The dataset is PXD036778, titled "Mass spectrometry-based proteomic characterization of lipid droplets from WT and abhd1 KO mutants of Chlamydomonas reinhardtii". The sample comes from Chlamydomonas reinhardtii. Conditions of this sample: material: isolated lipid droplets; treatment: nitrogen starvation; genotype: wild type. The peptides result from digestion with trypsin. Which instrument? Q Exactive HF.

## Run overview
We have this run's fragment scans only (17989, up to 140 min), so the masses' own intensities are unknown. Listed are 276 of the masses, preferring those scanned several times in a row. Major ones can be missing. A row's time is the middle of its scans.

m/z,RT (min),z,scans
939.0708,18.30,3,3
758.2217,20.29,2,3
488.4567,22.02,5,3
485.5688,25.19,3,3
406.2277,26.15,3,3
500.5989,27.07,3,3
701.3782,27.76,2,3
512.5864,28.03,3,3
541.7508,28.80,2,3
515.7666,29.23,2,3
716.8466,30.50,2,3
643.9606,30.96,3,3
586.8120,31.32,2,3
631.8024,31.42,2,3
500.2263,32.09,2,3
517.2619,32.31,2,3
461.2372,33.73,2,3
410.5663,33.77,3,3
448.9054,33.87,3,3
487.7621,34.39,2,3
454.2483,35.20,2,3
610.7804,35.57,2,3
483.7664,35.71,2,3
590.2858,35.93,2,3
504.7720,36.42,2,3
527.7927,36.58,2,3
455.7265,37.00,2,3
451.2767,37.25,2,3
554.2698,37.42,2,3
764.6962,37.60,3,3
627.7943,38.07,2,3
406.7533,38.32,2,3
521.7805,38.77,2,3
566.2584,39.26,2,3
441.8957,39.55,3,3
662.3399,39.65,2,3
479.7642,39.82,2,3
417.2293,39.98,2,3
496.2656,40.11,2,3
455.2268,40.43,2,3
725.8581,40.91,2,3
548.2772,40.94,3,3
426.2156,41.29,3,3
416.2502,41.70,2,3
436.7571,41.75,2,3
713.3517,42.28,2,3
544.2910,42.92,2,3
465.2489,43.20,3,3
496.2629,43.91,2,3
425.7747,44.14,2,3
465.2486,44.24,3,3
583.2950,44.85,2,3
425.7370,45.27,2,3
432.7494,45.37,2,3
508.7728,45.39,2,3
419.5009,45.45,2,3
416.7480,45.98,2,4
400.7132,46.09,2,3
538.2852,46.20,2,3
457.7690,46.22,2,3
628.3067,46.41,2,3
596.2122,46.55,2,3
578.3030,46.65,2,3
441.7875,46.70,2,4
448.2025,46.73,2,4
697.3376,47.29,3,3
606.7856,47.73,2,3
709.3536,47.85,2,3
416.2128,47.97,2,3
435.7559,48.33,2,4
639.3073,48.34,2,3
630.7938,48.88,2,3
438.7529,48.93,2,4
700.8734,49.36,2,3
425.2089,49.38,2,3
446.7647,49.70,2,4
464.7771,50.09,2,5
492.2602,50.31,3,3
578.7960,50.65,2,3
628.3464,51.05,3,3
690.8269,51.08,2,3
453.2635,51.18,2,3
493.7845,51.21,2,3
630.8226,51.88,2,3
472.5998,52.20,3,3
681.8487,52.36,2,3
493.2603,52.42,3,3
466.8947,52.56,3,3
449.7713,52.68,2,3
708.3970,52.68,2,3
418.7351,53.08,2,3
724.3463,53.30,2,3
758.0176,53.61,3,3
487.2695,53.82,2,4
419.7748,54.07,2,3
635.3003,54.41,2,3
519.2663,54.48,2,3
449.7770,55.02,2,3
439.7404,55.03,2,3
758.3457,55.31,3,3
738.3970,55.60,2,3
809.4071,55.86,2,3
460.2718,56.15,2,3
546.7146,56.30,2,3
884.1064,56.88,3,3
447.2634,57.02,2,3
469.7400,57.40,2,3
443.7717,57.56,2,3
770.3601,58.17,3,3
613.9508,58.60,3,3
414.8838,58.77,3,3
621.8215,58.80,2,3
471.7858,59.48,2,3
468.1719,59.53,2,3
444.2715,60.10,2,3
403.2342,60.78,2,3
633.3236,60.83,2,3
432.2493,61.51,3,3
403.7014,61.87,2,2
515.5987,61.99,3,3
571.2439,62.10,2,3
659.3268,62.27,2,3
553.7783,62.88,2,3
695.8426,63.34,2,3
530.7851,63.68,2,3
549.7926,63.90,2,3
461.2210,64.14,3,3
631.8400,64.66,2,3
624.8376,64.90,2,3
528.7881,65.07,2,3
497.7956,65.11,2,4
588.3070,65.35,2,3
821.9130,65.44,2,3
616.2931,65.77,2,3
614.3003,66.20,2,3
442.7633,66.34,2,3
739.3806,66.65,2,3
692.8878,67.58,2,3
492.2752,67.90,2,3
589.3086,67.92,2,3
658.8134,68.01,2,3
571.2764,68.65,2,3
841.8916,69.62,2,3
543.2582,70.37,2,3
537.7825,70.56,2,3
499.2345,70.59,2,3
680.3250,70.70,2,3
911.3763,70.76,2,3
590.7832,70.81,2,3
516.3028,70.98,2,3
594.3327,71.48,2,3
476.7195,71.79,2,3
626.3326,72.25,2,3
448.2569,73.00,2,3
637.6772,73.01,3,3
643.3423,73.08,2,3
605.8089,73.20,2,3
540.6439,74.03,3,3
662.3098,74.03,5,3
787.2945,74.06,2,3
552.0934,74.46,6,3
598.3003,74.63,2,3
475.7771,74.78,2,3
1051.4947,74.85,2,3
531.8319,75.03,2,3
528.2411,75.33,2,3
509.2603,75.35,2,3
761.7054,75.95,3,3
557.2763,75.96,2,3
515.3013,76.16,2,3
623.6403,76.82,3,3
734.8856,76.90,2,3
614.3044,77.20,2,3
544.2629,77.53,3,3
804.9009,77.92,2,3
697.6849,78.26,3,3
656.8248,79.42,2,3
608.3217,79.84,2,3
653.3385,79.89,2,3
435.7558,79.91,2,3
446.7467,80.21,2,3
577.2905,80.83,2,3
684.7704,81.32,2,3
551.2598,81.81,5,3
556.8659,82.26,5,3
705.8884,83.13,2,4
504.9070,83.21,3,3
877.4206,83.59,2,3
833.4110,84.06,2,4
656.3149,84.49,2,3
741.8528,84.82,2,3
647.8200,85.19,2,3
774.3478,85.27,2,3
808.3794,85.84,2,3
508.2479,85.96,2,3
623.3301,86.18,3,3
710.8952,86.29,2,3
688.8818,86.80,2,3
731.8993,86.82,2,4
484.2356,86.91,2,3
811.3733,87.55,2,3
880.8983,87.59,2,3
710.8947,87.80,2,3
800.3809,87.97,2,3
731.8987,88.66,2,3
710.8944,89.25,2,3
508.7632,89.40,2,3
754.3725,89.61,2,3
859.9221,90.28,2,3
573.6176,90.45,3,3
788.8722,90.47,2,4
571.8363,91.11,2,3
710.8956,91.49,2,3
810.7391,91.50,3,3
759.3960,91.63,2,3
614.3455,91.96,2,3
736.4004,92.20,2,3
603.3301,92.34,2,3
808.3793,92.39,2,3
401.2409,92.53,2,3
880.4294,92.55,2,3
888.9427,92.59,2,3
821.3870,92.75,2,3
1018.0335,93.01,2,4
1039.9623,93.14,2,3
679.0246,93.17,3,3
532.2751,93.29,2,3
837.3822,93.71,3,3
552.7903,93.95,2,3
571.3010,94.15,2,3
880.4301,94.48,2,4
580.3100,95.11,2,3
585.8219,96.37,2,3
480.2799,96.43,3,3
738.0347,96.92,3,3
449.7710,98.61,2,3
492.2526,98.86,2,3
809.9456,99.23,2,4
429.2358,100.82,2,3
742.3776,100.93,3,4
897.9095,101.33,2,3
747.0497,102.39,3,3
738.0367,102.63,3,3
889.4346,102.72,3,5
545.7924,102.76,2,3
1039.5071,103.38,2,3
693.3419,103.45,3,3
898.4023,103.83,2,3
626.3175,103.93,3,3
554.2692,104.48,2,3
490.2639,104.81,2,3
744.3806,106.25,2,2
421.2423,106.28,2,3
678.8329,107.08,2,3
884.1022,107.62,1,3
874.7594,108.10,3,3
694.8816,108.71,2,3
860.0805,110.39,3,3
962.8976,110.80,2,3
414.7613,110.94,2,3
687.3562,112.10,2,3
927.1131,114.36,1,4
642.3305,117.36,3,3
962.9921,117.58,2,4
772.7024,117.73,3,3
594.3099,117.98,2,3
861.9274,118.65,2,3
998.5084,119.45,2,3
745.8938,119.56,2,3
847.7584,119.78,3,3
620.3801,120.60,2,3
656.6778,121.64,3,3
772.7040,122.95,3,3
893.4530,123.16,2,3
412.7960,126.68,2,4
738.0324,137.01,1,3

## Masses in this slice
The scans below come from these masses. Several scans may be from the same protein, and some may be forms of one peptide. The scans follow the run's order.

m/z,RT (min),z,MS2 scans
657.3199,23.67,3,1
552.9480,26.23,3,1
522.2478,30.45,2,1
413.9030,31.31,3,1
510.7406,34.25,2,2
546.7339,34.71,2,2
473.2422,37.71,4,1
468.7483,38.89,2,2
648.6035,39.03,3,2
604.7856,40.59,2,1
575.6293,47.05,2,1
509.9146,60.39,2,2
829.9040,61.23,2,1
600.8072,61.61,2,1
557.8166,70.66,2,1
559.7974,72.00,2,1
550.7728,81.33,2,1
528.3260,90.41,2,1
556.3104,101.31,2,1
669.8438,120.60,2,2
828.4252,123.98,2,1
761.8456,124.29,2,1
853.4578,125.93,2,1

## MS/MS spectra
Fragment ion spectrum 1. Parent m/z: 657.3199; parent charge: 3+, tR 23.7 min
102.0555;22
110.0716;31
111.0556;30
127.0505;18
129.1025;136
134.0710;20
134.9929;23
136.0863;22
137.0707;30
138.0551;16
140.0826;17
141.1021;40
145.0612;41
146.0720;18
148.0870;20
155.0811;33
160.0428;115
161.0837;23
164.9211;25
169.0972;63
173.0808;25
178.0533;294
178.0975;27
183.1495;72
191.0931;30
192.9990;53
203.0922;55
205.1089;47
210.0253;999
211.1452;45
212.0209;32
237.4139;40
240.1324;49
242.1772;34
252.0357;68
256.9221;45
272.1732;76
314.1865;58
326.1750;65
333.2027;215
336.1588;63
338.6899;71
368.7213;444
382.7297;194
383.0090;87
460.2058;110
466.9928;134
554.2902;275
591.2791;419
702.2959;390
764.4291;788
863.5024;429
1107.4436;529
Putative IDs:
#1 APEKQPLVESGDQGKSDNA	strong
Peak identities: 102.0555 [Imm-E]; 127.0505 [int SG-18]; 141.1021 [a2]; 145.0612 [int SG]; 169.0972 [b2]; 183.1495 [int PL-28]; 205.1089 [b4-17^2]; 211.1452 [int PL]; 326.1750 [b6^2]; 554.2902 [b5]; 591.2791 [y6]; 702.2959 [y7-17]; 764.4291 [b7]; 863.5024 [b8]; 1107.4436 [y11]

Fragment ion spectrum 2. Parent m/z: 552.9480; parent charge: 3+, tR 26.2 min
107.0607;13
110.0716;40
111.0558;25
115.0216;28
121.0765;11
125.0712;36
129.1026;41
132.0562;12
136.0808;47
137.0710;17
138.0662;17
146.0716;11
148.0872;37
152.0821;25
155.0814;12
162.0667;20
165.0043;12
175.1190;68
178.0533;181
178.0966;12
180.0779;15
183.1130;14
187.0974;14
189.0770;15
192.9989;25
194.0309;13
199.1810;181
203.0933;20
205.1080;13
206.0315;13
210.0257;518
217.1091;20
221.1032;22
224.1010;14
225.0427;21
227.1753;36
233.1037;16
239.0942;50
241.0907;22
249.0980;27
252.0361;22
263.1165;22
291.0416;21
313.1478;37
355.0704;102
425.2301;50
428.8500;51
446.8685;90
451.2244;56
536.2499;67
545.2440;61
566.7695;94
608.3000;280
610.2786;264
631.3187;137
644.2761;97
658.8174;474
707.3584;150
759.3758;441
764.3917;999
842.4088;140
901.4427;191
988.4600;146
Putative IDs:
#1 IINPSGSSHGVSSTTGR	very strong
Peak identities: 110.0716 [Imm-H]; 175.1190 [y1]; 199.1810 [a2]; 227.1753 [b2]; 451.2244 [y9^2]; 566.7695 [y12^2]; 608.3000 [y6]; 610.2786 [y13^2]; 658.8174 [y14^2]; 707.3584 [y7]; 764.3917 [y8]; 901.4427 [y9]

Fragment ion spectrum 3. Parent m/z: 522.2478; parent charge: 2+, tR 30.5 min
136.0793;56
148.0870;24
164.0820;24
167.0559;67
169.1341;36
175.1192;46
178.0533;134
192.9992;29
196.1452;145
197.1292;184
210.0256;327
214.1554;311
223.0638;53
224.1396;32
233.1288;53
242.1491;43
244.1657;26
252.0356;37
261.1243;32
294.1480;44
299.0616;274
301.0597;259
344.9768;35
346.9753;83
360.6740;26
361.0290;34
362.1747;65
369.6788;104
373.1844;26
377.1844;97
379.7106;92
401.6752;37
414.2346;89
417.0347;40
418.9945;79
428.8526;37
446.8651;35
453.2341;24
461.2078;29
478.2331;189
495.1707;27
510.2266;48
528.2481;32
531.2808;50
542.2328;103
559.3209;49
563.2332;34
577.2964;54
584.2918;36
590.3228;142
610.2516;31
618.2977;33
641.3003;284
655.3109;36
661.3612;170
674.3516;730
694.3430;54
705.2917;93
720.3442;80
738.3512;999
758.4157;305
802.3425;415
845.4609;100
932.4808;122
Putative IDs:
#1 QIPYTM[Dioxidation]MK	very weak
#2 QIPYTMM[Dioxidation]K	very weak
The peaks do not settle the modification site.
Peak identities, taking the likeliest candidate: 214.1554 [a2]; 224.1396 [b2-18]; 242.1491 [b2]; 261.1243 [y2-17]; 401.6752 [y6^2]; 542.2328 [y4]; 705.2917 [y5]; 802.3425 [y6]

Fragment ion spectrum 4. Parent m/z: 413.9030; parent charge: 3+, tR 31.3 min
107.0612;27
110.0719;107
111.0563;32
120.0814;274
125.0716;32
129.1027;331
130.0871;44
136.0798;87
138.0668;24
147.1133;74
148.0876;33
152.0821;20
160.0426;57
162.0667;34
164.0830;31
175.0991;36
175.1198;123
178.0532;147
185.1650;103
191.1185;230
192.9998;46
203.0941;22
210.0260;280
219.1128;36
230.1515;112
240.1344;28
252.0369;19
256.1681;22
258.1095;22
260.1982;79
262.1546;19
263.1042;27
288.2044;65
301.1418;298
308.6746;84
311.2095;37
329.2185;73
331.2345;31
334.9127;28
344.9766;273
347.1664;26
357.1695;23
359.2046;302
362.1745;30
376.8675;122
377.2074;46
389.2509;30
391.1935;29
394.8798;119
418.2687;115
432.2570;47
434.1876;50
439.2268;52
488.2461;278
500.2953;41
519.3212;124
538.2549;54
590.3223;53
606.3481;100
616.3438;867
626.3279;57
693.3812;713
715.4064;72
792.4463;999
Putative IDs:
#1 AFTKVSSTSALK	very strong
Peak identities: 120.0814 [Imm-F]; 129.1027 [y1-18]; 130.0871 [y1-17]; 147.1133 [y1]; 191.1185 [a2]; 219.1128 [b2]; 230.1515 [int TK]; 260.1982 [y2]; 308.6746 [b6-18^2]; 311.2095 [int TKV-18]; 329.2185 [int TKV]; 331.2345 [y3]; 418.2687 [y4]; 519.3212 [y5]; 606.3481 [y6]; 616.3438 [b6-18]; 693.3812 [y7]; 792.4463 [y8]

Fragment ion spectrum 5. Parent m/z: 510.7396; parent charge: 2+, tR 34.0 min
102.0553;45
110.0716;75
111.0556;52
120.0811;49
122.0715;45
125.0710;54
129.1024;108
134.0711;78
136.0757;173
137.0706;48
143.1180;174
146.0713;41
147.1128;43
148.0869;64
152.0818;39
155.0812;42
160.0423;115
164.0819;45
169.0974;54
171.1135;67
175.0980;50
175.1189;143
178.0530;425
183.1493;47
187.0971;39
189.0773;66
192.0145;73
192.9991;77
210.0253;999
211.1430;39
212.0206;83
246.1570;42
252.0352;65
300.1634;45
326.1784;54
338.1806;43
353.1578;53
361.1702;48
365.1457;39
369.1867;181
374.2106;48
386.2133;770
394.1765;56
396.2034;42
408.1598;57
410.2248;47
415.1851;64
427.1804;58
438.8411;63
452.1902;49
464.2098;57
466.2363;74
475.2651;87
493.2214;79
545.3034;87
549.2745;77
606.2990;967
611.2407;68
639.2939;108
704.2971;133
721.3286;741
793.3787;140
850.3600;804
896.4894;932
Putative IDs:
#1 GLEN[Deamidated]GYPGGR	very strong
Peak identities: 102.0553 [Imm-E]; 136.0757 [Imm-Y]; 143.1180 [a2]; 155.0812 [int PG]; 171.1135 [b2]; 175.1189 [y1]; 361.1702 [y7^2]; 369.1867 [y4-17]; 386.2133 [y4]; 415.1851 [b4]; 549.2745 [y5]; 606.2990 [y6]; 704.2971 [y7-17]; 721.3286 [y7]; 850.3600 [y8]

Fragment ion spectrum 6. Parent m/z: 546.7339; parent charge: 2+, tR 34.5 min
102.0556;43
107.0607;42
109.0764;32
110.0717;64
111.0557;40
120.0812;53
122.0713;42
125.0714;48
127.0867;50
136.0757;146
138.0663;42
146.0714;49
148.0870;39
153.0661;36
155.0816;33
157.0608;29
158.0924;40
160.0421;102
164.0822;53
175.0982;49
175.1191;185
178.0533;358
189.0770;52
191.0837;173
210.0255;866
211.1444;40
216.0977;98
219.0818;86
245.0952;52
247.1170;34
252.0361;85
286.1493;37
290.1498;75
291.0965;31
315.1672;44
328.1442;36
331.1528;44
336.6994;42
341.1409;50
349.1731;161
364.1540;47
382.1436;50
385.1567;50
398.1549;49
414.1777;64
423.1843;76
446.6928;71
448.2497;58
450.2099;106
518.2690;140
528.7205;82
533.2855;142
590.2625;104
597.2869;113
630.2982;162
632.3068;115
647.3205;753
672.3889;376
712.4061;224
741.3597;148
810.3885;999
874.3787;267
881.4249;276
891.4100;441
Putative IDs:
#1 M[Oxidation]AYNFM[Oxidation]QR	strong
Peak identities: 120.0812 [Imm-F]; 136.0757 [Imm-Y]; 155.0816 [b2-64]; 158.0924 [y1-17]; 175.1191 [y1]; 191.0837 [a2]; 219.0818 [b2]; 286.1493 [y2-17]; 382.1436 [b3]; 450.2099 [y3]; 533.2855 [y4-64]; 597.2869 [y4]; 810.3885 [y6-64]; 874.3787 [y6]; 881.4249 [y7-64]

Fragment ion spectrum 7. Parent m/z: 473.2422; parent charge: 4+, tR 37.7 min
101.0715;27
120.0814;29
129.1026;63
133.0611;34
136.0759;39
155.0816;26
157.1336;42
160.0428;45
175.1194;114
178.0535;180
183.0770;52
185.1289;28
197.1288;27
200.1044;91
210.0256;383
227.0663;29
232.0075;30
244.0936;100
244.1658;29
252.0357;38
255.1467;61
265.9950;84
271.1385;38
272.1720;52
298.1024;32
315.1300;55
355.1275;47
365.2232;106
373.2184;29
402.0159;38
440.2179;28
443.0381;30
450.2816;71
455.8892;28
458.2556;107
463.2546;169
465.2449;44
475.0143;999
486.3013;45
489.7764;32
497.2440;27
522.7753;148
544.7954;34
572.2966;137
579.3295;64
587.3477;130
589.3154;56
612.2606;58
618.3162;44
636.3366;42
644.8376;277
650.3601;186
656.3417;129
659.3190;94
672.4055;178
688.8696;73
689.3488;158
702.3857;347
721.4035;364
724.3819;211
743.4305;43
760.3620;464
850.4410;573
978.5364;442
Putative IDs:
#1 AQDQAAQAQKEAAEFKR	very strong
Peak identities: 101.0715 [Imm-Q]; 120.0814 [Imm-F]; 175.1194 [y1]; 183.0770 [b2-17]; 200.1044 [b2]; 271.1385 [int QAA]; 298.1024 [b3-17]; 315.1300 [b3]; 450.2816 [y3]; 489.7764 [y8^2]; 544.7954 [y9-18^2]; 579.3295 [y4]; 589.3154 [y10^2]; 644.8376 [y11-17^2]; 650.3601 [y5]; 688.8696 [y12^2]; 721.4035 [y6]; 724.3819 [y13^2]; 850.4410 [y7]; 978.5364 [y8]

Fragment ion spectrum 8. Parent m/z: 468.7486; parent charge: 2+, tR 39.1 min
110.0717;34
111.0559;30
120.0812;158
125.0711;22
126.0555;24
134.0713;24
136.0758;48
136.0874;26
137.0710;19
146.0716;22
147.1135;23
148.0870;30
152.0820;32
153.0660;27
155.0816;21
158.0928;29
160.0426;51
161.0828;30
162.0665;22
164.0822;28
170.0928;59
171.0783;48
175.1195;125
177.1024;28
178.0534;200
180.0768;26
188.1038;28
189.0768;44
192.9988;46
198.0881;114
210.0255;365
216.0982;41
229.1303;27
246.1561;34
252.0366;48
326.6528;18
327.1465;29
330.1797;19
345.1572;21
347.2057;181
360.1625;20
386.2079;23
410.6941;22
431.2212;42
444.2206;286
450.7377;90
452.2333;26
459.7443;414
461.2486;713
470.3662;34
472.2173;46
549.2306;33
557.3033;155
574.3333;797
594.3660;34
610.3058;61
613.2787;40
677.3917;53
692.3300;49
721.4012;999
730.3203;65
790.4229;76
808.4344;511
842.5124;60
Putative IDs:
#1 QSFLNTAR	very strong
Peak identities: 120.0812 [Imm-F]; 158.0928 [y1-17]; 175.1195 [y1]; 188.1038 [a2]; 198.0881 [b2-18]; 216.0982 [b2]; 229.1303 [y2-17]; 246.1561 [y2]; 330.1797 [y3-17]; 345.1572 [b3-18]; 347.2057 [y3]; 444.2206 [y4-17]; 459.7443 [p-18^2]; 461.2486 [y4]; 557.3033 [y5-17]; 574.3333 [y5]; 721.4012 [y6]; 790.4229 [y7-18]; 808.4344 [y7]

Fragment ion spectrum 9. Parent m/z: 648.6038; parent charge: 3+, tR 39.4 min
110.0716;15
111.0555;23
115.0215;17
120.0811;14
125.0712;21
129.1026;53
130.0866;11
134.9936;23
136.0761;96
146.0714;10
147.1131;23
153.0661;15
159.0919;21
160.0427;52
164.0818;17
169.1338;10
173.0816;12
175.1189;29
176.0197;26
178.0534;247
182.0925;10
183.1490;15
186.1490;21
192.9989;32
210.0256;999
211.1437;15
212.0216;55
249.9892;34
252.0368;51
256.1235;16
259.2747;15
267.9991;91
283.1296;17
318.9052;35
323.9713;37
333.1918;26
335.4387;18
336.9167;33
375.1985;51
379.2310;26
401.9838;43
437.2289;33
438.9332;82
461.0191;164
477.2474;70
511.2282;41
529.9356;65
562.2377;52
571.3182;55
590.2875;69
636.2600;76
Putative IDs:
#1 YNKDDPAM[Oxidation]EEEESGWK	strong
Peak identities: 129.1026 [y1-18]; 130.0866 [y1-17]; 136.0761 [Imm-Y]; 147.1131 [y1]; 159.0919 [Imm-W]; 333.1918 [y2]; 477.2474 [y4]; 636.2600 [b5]

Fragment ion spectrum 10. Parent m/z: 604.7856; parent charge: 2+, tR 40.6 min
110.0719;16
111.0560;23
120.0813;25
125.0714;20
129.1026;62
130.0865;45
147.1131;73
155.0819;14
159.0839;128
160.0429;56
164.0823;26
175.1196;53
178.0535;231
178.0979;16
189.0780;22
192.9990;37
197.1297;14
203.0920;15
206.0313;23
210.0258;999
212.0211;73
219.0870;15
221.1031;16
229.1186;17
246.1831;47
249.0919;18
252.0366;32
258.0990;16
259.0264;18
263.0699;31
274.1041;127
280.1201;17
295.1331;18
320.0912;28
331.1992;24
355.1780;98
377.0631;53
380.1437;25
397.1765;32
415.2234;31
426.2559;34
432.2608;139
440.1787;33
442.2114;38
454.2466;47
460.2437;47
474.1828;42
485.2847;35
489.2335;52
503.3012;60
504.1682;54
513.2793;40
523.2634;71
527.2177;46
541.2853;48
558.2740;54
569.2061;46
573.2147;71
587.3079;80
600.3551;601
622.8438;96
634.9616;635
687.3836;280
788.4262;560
Putative IDs:
#1 TGDM[Oxidation]TSPAWVK	very strong
Peak identities: 129.1026 [y1-18]; 130.0865 [y1-17]; 147.1131 [y1]; 246.1831 [y2]; 274.1041 [b3]; 320.0912 [int GDM[Oxidation]]; 355.1780 [int PAW]; 432.2608 [y3]; 442.2114 [int SPAW]; 454.2466 [int PAWV]; 485.2847 [y4-18]; 503.3012 [y4]; 504.1682 [b5-18]; 600.3551 [y5]; 687.3836 [y6]; 788.4262 [y7]

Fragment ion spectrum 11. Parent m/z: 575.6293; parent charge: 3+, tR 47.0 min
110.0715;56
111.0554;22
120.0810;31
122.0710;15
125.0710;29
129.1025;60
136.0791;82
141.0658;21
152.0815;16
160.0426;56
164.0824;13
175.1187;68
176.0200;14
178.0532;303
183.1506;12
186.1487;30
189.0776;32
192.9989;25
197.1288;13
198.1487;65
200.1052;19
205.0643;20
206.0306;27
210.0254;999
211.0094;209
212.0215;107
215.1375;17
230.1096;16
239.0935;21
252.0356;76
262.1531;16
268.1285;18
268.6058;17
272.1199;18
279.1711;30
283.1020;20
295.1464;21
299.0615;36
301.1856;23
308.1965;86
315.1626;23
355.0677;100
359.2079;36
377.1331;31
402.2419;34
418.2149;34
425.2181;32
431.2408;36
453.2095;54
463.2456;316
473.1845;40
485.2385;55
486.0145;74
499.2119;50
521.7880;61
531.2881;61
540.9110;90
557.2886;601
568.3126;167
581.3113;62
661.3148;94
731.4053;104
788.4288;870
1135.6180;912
Putative IDs:
#1 M[Oxidation]GGTGAVPLHGSLATPSR	very strong
Peak identities: 110.0715 [Imm-H]; 141.0658 [b2-64]; 175.1187 [y1]; 205.0643 [b2]; 262.1531 [y2]; 359.2079 [y3]; 463.2456 [y9^2]; 473.1845 [b6-18]; 531.2881 [y5]; 568.3126 [y11^2]; 731.4053 [y7]; 788.4288 [y8]; 1135.6180 [y11]

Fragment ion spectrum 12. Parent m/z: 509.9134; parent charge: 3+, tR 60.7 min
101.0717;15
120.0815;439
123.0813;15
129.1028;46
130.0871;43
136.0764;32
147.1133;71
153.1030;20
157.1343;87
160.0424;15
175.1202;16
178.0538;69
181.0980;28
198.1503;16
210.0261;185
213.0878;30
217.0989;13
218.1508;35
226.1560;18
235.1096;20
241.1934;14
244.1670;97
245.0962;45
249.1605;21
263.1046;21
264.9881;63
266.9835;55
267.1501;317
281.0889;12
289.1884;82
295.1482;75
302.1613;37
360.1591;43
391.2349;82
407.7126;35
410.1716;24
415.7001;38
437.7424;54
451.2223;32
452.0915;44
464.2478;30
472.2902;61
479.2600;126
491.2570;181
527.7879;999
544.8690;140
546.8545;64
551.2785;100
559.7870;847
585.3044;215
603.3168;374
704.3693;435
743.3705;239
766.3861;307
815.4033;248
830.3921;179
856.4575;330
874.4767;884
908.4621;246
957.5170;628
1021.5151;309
Putative IDs:
#1 FFDPM[Oxidation]GLSRGDAAK	very strong
Peak identities: 120.0815 [Imm-F]; 129.1028 [y1-18]; 130.0871 [y1-17]; 147.1133 [y1]; 213.0878 [int DP]; 218.1508 [y2]; 235.1096 [int FD-28]; 245.0962 [int PM[Oxidation]]; 263.1046 [int FD]; 267.1501 [a2]; 289.1884 [y3]; 295.1482 [b2]; 360.1591 [int FDP]; 410.1716 [b3]; 437.7424 [y9^2]; 527.7879 [y11-64^2]; 551.2785 [y11-17^2]; 559.7870 [y11^2]; 704.3693 [y7]; 874.4767 [y9]; 957.5170 [y10-64]; 1021.5151 [y10]

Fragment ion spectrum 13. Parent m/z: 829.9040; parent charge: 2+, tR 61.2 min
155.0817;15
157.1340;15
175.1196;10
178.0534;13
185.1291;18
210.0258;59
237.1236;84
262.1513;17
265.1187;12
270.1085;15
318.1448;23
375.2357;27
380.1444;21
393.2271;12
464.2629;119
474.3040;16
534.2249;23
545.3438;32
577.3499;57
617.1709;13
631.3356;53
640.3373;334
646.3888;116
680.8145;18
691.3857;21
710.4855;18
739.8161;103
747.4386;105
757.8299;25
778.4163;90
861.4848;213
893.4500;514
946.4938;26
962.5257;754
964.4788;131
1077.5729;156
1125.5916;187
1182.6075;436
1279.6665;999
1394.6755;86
Putative IDs:
#1 TYDPGYTNTTAVISR	very strong
Peak identities: 155.0817 [int PG]; 175.1196 [y1]; 237.1236 [a2]; 262.1513 [y2]; 265.1187 [b2]; 270.1085 [int DPG]; 318.1448 [int PGY]; 375.2357 [y3]; 380.1444 [b3]; 474.3040 [y4]; 534.2249 [b5]; 545.3438 [y5]; 631.3356 [y12-18^2]; 640.3373 [y12^2]; 646.3888 [y6]; 747.4386 [y7]; 861.4848 [y8]; 962.5257 [y9]; 1125.5916 [y10]; 1182.6075 [y11]; 1279.6665 [y12]

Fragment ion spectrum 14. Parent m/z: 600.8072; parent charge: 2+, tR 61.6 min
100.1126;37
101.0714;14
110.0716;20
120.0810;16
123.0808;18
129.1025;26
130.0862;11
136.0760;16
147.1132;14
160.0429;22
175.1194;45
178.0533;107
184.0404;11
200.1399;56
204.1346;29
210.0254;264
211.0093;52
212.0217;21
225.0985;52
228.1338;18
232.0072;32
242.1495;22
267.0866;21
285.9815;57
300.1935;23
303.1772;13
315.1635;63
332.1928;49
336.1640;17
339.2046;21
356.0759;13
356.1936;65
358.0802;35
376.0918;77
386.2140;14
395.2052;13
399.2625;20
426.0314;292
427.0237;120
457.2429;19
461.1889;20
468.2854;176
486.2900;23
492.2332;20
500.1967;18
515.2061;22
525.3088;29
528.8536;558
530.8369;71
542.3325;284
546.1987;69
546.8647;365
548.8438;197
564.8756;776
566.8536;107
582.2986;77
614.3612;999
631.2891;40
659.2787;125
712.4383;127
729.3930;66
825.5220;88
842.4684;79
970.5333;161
Putative IDs:
#1 C[Trioxidation]SHLGLPIQGK	strong
Peak identities: 101.0714 [Imm-Q]; 110.0716 [Imm-H]; 129.1025 [y1-18]; 130.0862 [y1-17]; 147.1132 [y1]; 204.1346 [y2]; 315.1635 [y3-17]; 332.1928 [y3]; 358.0802 [b3-18]; 376.0918 [b3]; 525.3088 [y10^2]; 542.3325 [y5]; 546.1987 [b5]; 631.2891 [a6]; 659.2787 [b6]; 712.4383 [y7]; 825.5220 [y8]

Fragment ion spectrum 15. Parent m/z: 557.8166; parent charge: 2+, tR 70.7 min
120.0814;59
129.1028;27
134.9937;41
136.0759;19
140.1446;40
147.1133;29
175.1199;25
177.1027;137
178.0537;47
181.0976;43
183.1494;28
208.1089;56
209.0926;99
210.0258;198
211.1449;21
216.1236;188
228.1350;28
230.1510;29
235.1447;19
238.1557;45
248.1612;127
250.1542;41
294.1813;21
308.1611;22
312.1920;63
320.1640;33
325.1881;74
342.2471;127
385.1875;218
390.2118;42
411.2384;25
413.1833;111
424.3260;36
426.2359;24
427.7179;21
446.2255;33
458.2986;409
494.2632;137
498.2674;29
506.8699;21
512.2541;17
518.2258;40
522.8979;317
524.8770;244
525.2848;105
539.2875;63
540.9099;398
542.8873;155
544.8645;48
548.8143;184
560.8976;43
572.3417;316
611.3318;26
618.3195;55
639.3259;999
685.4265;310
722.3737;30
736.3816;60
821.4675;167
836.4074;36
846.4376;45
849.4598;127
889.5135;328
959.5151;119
Putative IDs:
#1 QPGFINPITK	very strong
Peak identities: 120.0814 [Imm-F]; 129.1028 [y1-18]; 147.1133 [y1]; 183.1494 [int PI-28]; 208.1089 [b2-18]; 209.0926 [b2-17]; 211.1449 [int PI]; 228.1350 [int IN]; 230.1510 [y2-18]; 248.1612 [y2]; 294.1813 [int PIT-18]; 312.1920 [int PIT]; 325.1881 [int INP]; 413.1833 [b4-17]; 426.2359 [int NPIT]; 458.2986 [y4]; 525.2848 [b5-18]; 548.8143 [p-18^2]; 572.3417 [y5]; 639.3259 [b6-18]; 685.4265 [y6]; 736.3816 [b7-18]; 849.4598 [b8-18]; 889.5135 [y8]

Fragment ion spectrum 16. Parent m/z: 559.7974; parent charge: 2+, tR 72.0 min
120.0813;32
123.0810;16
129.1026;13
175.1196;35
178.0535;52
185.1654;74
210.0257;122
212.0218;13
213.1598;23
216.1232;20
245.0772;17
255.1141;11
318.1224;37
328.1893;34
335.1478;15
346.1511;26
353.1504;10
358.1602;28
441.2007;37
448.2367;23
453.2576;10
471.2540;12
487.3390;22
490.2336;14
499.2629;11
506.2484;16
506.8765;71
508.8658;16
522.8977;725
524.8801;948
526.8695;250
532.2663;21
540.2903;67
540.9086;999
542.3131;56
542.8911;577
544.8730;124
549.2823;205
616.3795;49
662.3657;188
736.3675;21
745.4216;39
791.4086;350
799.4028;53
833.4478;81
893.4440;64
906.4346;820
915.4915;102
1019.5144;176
Putative IDs:
#1 VLDELTLC[Carbamidomethyl]R	moderate
#2 VLDEITLC[Carbamidomethyl]R	very weak
I/L variants: identical fragment masses.
Peak identities, taking the likeliest candidate: 175.1196 [y1]; 185.1654 [a2]; 213.1598 [b2]; 318.1224 [y2-17]; 328.1893 [b3]; 335.1478 [y2]; 358.1602 [int LDE]; 448.2367 [y3]; 549.2823 [y4]; 662.3657 [y5]; 791.4086 [y6]; 906.4346 [y7]; 1019.5144 [y8]

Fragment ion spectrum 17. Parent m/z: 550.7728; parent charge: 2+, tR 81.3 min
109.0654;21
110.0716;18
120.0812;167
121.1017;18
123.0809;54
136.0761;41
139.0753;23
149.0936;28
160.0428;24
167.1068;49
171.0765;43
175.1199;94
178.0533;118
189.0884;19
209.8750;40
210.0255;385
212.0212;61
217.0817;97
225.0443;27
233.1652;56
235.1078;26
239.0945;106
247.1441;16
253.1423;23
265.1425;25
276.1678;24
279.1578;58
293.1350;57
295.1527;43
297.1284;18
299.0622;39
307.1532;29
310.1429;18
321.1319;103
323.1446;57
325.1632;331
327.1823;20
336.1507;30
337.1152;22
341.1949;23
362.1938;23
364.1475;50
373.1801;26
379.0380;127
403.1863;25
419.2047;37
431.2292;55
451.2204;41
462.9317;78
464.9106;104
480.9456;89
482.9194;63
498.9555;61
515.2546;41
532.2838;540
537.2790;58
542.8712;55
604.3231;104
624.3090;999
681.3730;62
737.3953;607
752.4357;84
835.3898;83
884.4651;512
Putative IDs:
#1 TDFISFNTR	very strong
Peak identities: 120.0812 [Imm-F]; 175.1199 [y1]; 189.0884 [a2]; 217.0817 [b2]; 235.1078 [int SF]; 276.1678 [y2]; 336.1507 [a3]; 364.1475 [b3]; 373.1801 [y3-17]; 537.2790 [y4]; 624.3090 [y5]; 737.3953 [y6]; 884.4651 [y7]

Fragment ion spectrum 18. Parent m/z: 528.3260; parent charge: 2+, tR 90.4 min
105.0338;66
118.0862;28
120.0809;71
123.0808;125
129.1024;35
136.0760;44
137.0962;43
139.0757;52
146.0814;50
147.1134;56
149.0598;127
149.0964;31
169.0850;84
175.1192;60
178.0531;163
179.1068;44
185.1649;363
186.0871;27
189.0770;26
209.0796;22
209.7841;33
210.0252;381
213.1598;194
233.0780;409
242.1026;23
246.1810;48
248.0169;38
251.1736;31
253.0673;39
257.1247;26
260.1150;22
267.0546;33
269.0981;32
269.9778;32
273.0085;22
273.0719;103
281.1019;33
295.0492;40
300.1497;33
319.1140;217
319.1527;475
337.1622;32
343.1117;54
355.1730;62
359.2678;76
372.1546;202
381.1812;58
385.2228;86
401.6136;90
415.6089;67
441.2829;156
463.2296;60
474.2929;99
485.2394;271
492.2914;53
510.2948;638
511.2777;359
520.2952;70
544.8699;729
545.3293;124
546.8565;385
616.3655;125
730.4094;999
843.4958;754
Putative IDs:
#1 VLINAADLVK	very strong
Peak identities: 129.1024 [y1-18]; 147.1134 [y1]; 185.1649 [a2]; 213.1598 [b2]; 246.1810 [y2]; 257.1247 [int NAA]; 359.2678 [y3]; 372.1546 [int NAAD]; 474.2929 [y4]; 545.3293 [y5]; 616.3655 [y6]; 730.4094 [y7]; 843.4958 [y8]

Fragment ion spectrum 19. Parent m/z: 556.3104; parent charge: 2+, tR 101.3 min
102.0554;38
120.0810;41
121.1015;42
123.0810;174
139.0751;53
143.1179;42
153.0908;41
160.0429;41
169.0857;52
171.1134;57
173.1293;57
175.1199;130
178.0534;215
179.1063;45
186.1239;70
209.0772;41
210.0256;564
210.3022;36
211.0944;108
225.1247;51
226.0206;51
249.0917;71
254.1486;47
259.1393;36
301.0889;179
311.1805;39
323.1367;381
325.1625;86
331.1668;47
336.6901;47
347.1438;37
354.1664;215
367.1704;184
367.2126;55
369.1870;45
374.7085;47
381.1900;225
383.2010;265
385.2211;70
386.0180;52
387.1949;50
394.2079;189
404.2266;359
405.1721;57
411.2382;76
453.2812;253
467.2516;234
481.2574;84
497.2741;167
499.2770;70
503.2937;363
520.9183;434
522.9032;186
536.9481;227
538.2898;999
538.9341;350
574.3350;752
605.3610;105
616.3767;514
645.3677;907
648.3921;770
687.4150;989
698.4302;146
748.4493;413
Putative IDs:
#1 [Gln->pyro-Glu]-QLELAAVGATR	very strong
Peak identities: 102.0554 [Imm-E]; 175.1199 [y1]; 225.1247 [b2]; 259.1393 [y2-17]; 354.1664 [b3]; 387.1949 [y4-17]; 404.2266 [y4]; 467.2516 [b4]; 503.2937 [y5]; 538.2898 [b5]; 574.3350 [y6]; 645.3677 [y7]

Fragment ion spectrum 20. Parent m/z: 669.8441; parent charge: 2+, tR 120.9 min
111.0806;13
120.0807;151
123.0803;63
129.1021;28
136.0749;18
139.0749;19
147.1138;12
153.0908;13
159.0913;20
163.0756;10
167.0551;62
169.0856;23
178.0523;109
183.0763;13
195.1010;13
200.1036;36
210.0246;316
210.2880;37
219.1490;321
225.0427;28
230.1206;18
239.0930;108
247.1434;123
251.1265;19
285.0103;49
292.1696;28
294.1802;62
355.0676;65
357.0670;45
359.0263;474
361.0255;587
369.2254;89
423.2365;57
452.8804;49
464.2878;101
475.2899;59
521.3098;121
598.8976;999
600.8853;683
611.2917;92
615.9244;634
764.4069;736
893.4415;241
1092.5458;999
Putative IDs:
#1 FVAQEGWGGLFK	very strong
Peak identities: 120.0807 [Imm-F]; 129.1021 [y1-18]; 147.1138 [y1]; 159.0913 [Imm-W]; 219.1490 [a2]; 247.1434 [b2]; 294.1802 [y2]; 464.2878 [y4]; 521.3098 [y5]; 764.4069 [y7]; 893.4415 [y8]; 1092.5458 [y10]

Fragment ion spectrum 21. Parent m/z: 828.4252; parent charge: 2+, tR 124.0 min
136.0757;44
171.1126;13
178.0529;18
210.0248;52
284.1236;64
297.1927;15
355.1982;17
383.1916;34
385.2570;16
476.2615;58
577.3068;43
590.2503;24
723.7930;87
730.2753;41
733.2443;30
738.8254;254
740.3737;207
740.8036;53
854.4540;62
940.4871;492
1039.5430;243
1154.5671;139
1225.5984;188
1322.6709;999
Putative IDs:
#1 AVYPADVSIYTPFGR	very strong
Peak identities: 136.0757 [Imm-Y]; 171.1126 [b2]; 284.1236 [int PAD]; 383.1916 [int PADV]; 476.2615 [y4]; 577.3068 [y5]; 740.3737 [y6]; 940.4871 [y8]; 1039.5430 [y9]; 1154.5671 [y10]; 1322.6709 [y12]

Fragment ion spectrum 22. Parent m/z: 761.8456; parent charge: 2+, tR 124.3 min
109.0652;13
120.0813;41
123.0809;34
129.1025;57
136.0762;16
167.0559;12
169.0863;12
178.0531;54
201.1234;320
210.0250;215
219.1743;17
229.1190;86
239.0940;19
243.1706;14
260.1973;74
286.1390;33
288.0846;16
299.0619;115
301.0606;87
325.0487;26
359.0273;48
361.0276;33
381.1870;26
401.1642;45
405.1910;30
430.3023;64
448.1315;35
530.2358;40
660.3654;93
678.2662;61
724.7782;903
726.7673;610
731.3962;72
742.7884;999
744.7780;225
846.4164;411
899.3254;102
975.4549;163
Putative IDs:
#1 DLGDFEDADDGLKL	very strong
Peak identities: 120.0813 [Imm-F]; 201.1234 [a2]; 229.1190 [b2]; 243.1706 [y2-17]; 260.1973 [y2]; 286.1390 [b3]; 288.0846 [int DDG]; 401.1642 [b4]; 430.3023 [y4]; 660.3654 [y6]; 731.3962 [y7]; 846.4164 [y8]; 975.4549 [y9]

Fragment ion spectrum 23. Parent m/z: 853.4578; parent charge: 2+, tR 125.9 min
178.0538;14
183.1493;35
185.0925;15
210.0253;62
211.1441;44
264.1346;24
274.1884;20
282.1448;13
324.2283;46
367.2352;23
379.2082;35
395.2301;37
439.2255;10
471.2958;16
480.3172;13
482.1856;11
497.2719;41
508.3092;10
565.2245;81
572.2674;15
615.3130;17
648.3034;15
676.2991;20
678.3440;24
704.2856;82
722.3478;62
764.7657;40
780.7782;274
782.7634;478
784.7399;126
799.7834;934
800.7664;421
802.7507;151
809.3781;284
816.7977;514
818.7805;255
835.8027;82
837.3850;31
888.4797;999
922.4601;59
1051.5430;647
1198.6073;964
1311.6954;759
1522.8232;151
Putative IDs:
#1 PSPILFYPISSTEVR	very strong
Peak identities: 183.1493 [int PI-28]; 185.0925 [b2]; 211.1441 [int PI]; 264.1346 [b3-18]; 274.1884 [y2]; 282.1448 [b3]; 324.2283 [int PIL]; 367.2352 [a4]; 395.2301 [b4]; 471.2958 [int PILF]; 480.3172 [a5]; 508.3092 [b5]; 678.3440 [y6]; 888.4797 [y8]; 1051.5430 [y9]; 1198.6073 [y10]; 1311.6954 [y11]

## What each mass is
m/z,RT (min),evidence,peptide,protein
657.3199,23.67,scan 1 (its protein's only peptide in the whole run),APEKQPLVESGDQGKSDNA,Sugar phosphate transporter domain-containing protein (A0A2K3E2N2) (rests on one peptide)
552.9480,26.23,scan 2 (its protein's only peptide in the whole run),IINPSGSSHGVSSTTGR,Protein kinase domain-containing protein (A0A2K3DA80) (rests on one peptide)
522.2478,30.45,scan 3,QIPYTM[Dioxidation]MK (only a guess),"CR057 protein (Q84X74), if the peptide is right"
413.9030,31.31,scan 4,AFTKVSSTSALK,Uncharacterized protein (A8I9I9)
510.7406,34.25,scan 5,GLEN[Deamidated]GYPGGR,LhcI-7
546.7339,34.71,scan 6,M[Oxidation]AYNFM[Oxidation]QR,Ubiquinol oxidase (A8IEF7)
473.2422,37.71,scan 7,AQDQAAQAQKEAAEFKR,Uncharacterized protein (A0A2K3D4C3)
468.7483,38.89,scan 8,QSFLNTAR,Uncharacterized protein (A8HN42)
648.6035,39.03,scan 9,YNKDDPAM[Oxidation]EEEESGWK,Transmembrane 9 superfamily member (A8HQ21)
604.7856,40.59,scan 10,TGDM[Oxidation]TSPAWVK,Ubiquinol oxidase (A8IEF7)
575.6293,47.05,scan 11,M[Oxidation]GGTGAVPLHGSLATPSR,protein disulfide-isomerase (A8IHI1)
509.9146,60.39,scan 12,FFDPM[Oxidation]GLSRGDAAK,LhcI-7
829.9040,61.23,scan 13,TYDPGYTNTTAVISR,Citrate synthase (A0A2K3DVJ7)
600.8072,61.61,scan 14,C[Trioxidation]SHLGLPIQGK,Uncharacterized protein (A8I9I9)
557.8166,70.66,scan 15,QPGFINPITK,Adenine/guanine permease AZG1 (A0A2K3DMN4)
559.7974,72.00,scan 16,VLDELTLC[Carbamidomethyl]R (I or L uncertain),-
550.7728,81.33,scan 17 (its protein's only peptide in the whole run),TDFISFNTR,Uncharacterized protein (A8JH76) (rests on one peptide)
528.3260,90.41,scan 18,VLINAADLVK,dihydrolipoyllysine-residue succinyltransferase (A8ITS8)
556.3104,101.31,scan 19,[Gln->pyro-Glu]-QLELAAVGATR,BAP29/BAP31 transmembrane domain-containing protein (A0A2K3E5Z9)
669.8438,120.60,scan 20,FVAQEGWGGLFK,CR057 protein (Q84X74)
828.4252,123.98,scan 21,AVYPADVSIYTPFGR,Flagellar associated protein (A0A2K3E0C1)
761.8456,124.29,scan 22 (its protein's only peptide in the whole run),DLGDFEDADDGLKL,psbW (rests on one peptide)
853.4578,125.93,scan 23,PSPILFYPISSTEVR,Squalene monooxygenase (A0A2K3CR99)

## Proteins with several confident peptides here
- Scans 4 and 14: 2 peptides of Uncharacterized protein (CHLRE_02g093650v5, A8I9I9). These scans cover residues 24-35 and 66-76 of its 145 residues.
- Scans 5 and 12: 2 peptides of Chlorophyll a-b binding protein, chloroplastic (LhcI-7, Q75VY4). These scans cover residues 159-182 of its 241 residues.
- Scans 6 and 10: 2 peptides of Ubiquinol oxidase (CHLRE_03g172500v5, A8IEF7). These scans cover residues 184-194 and 304-311 of its 416 residues.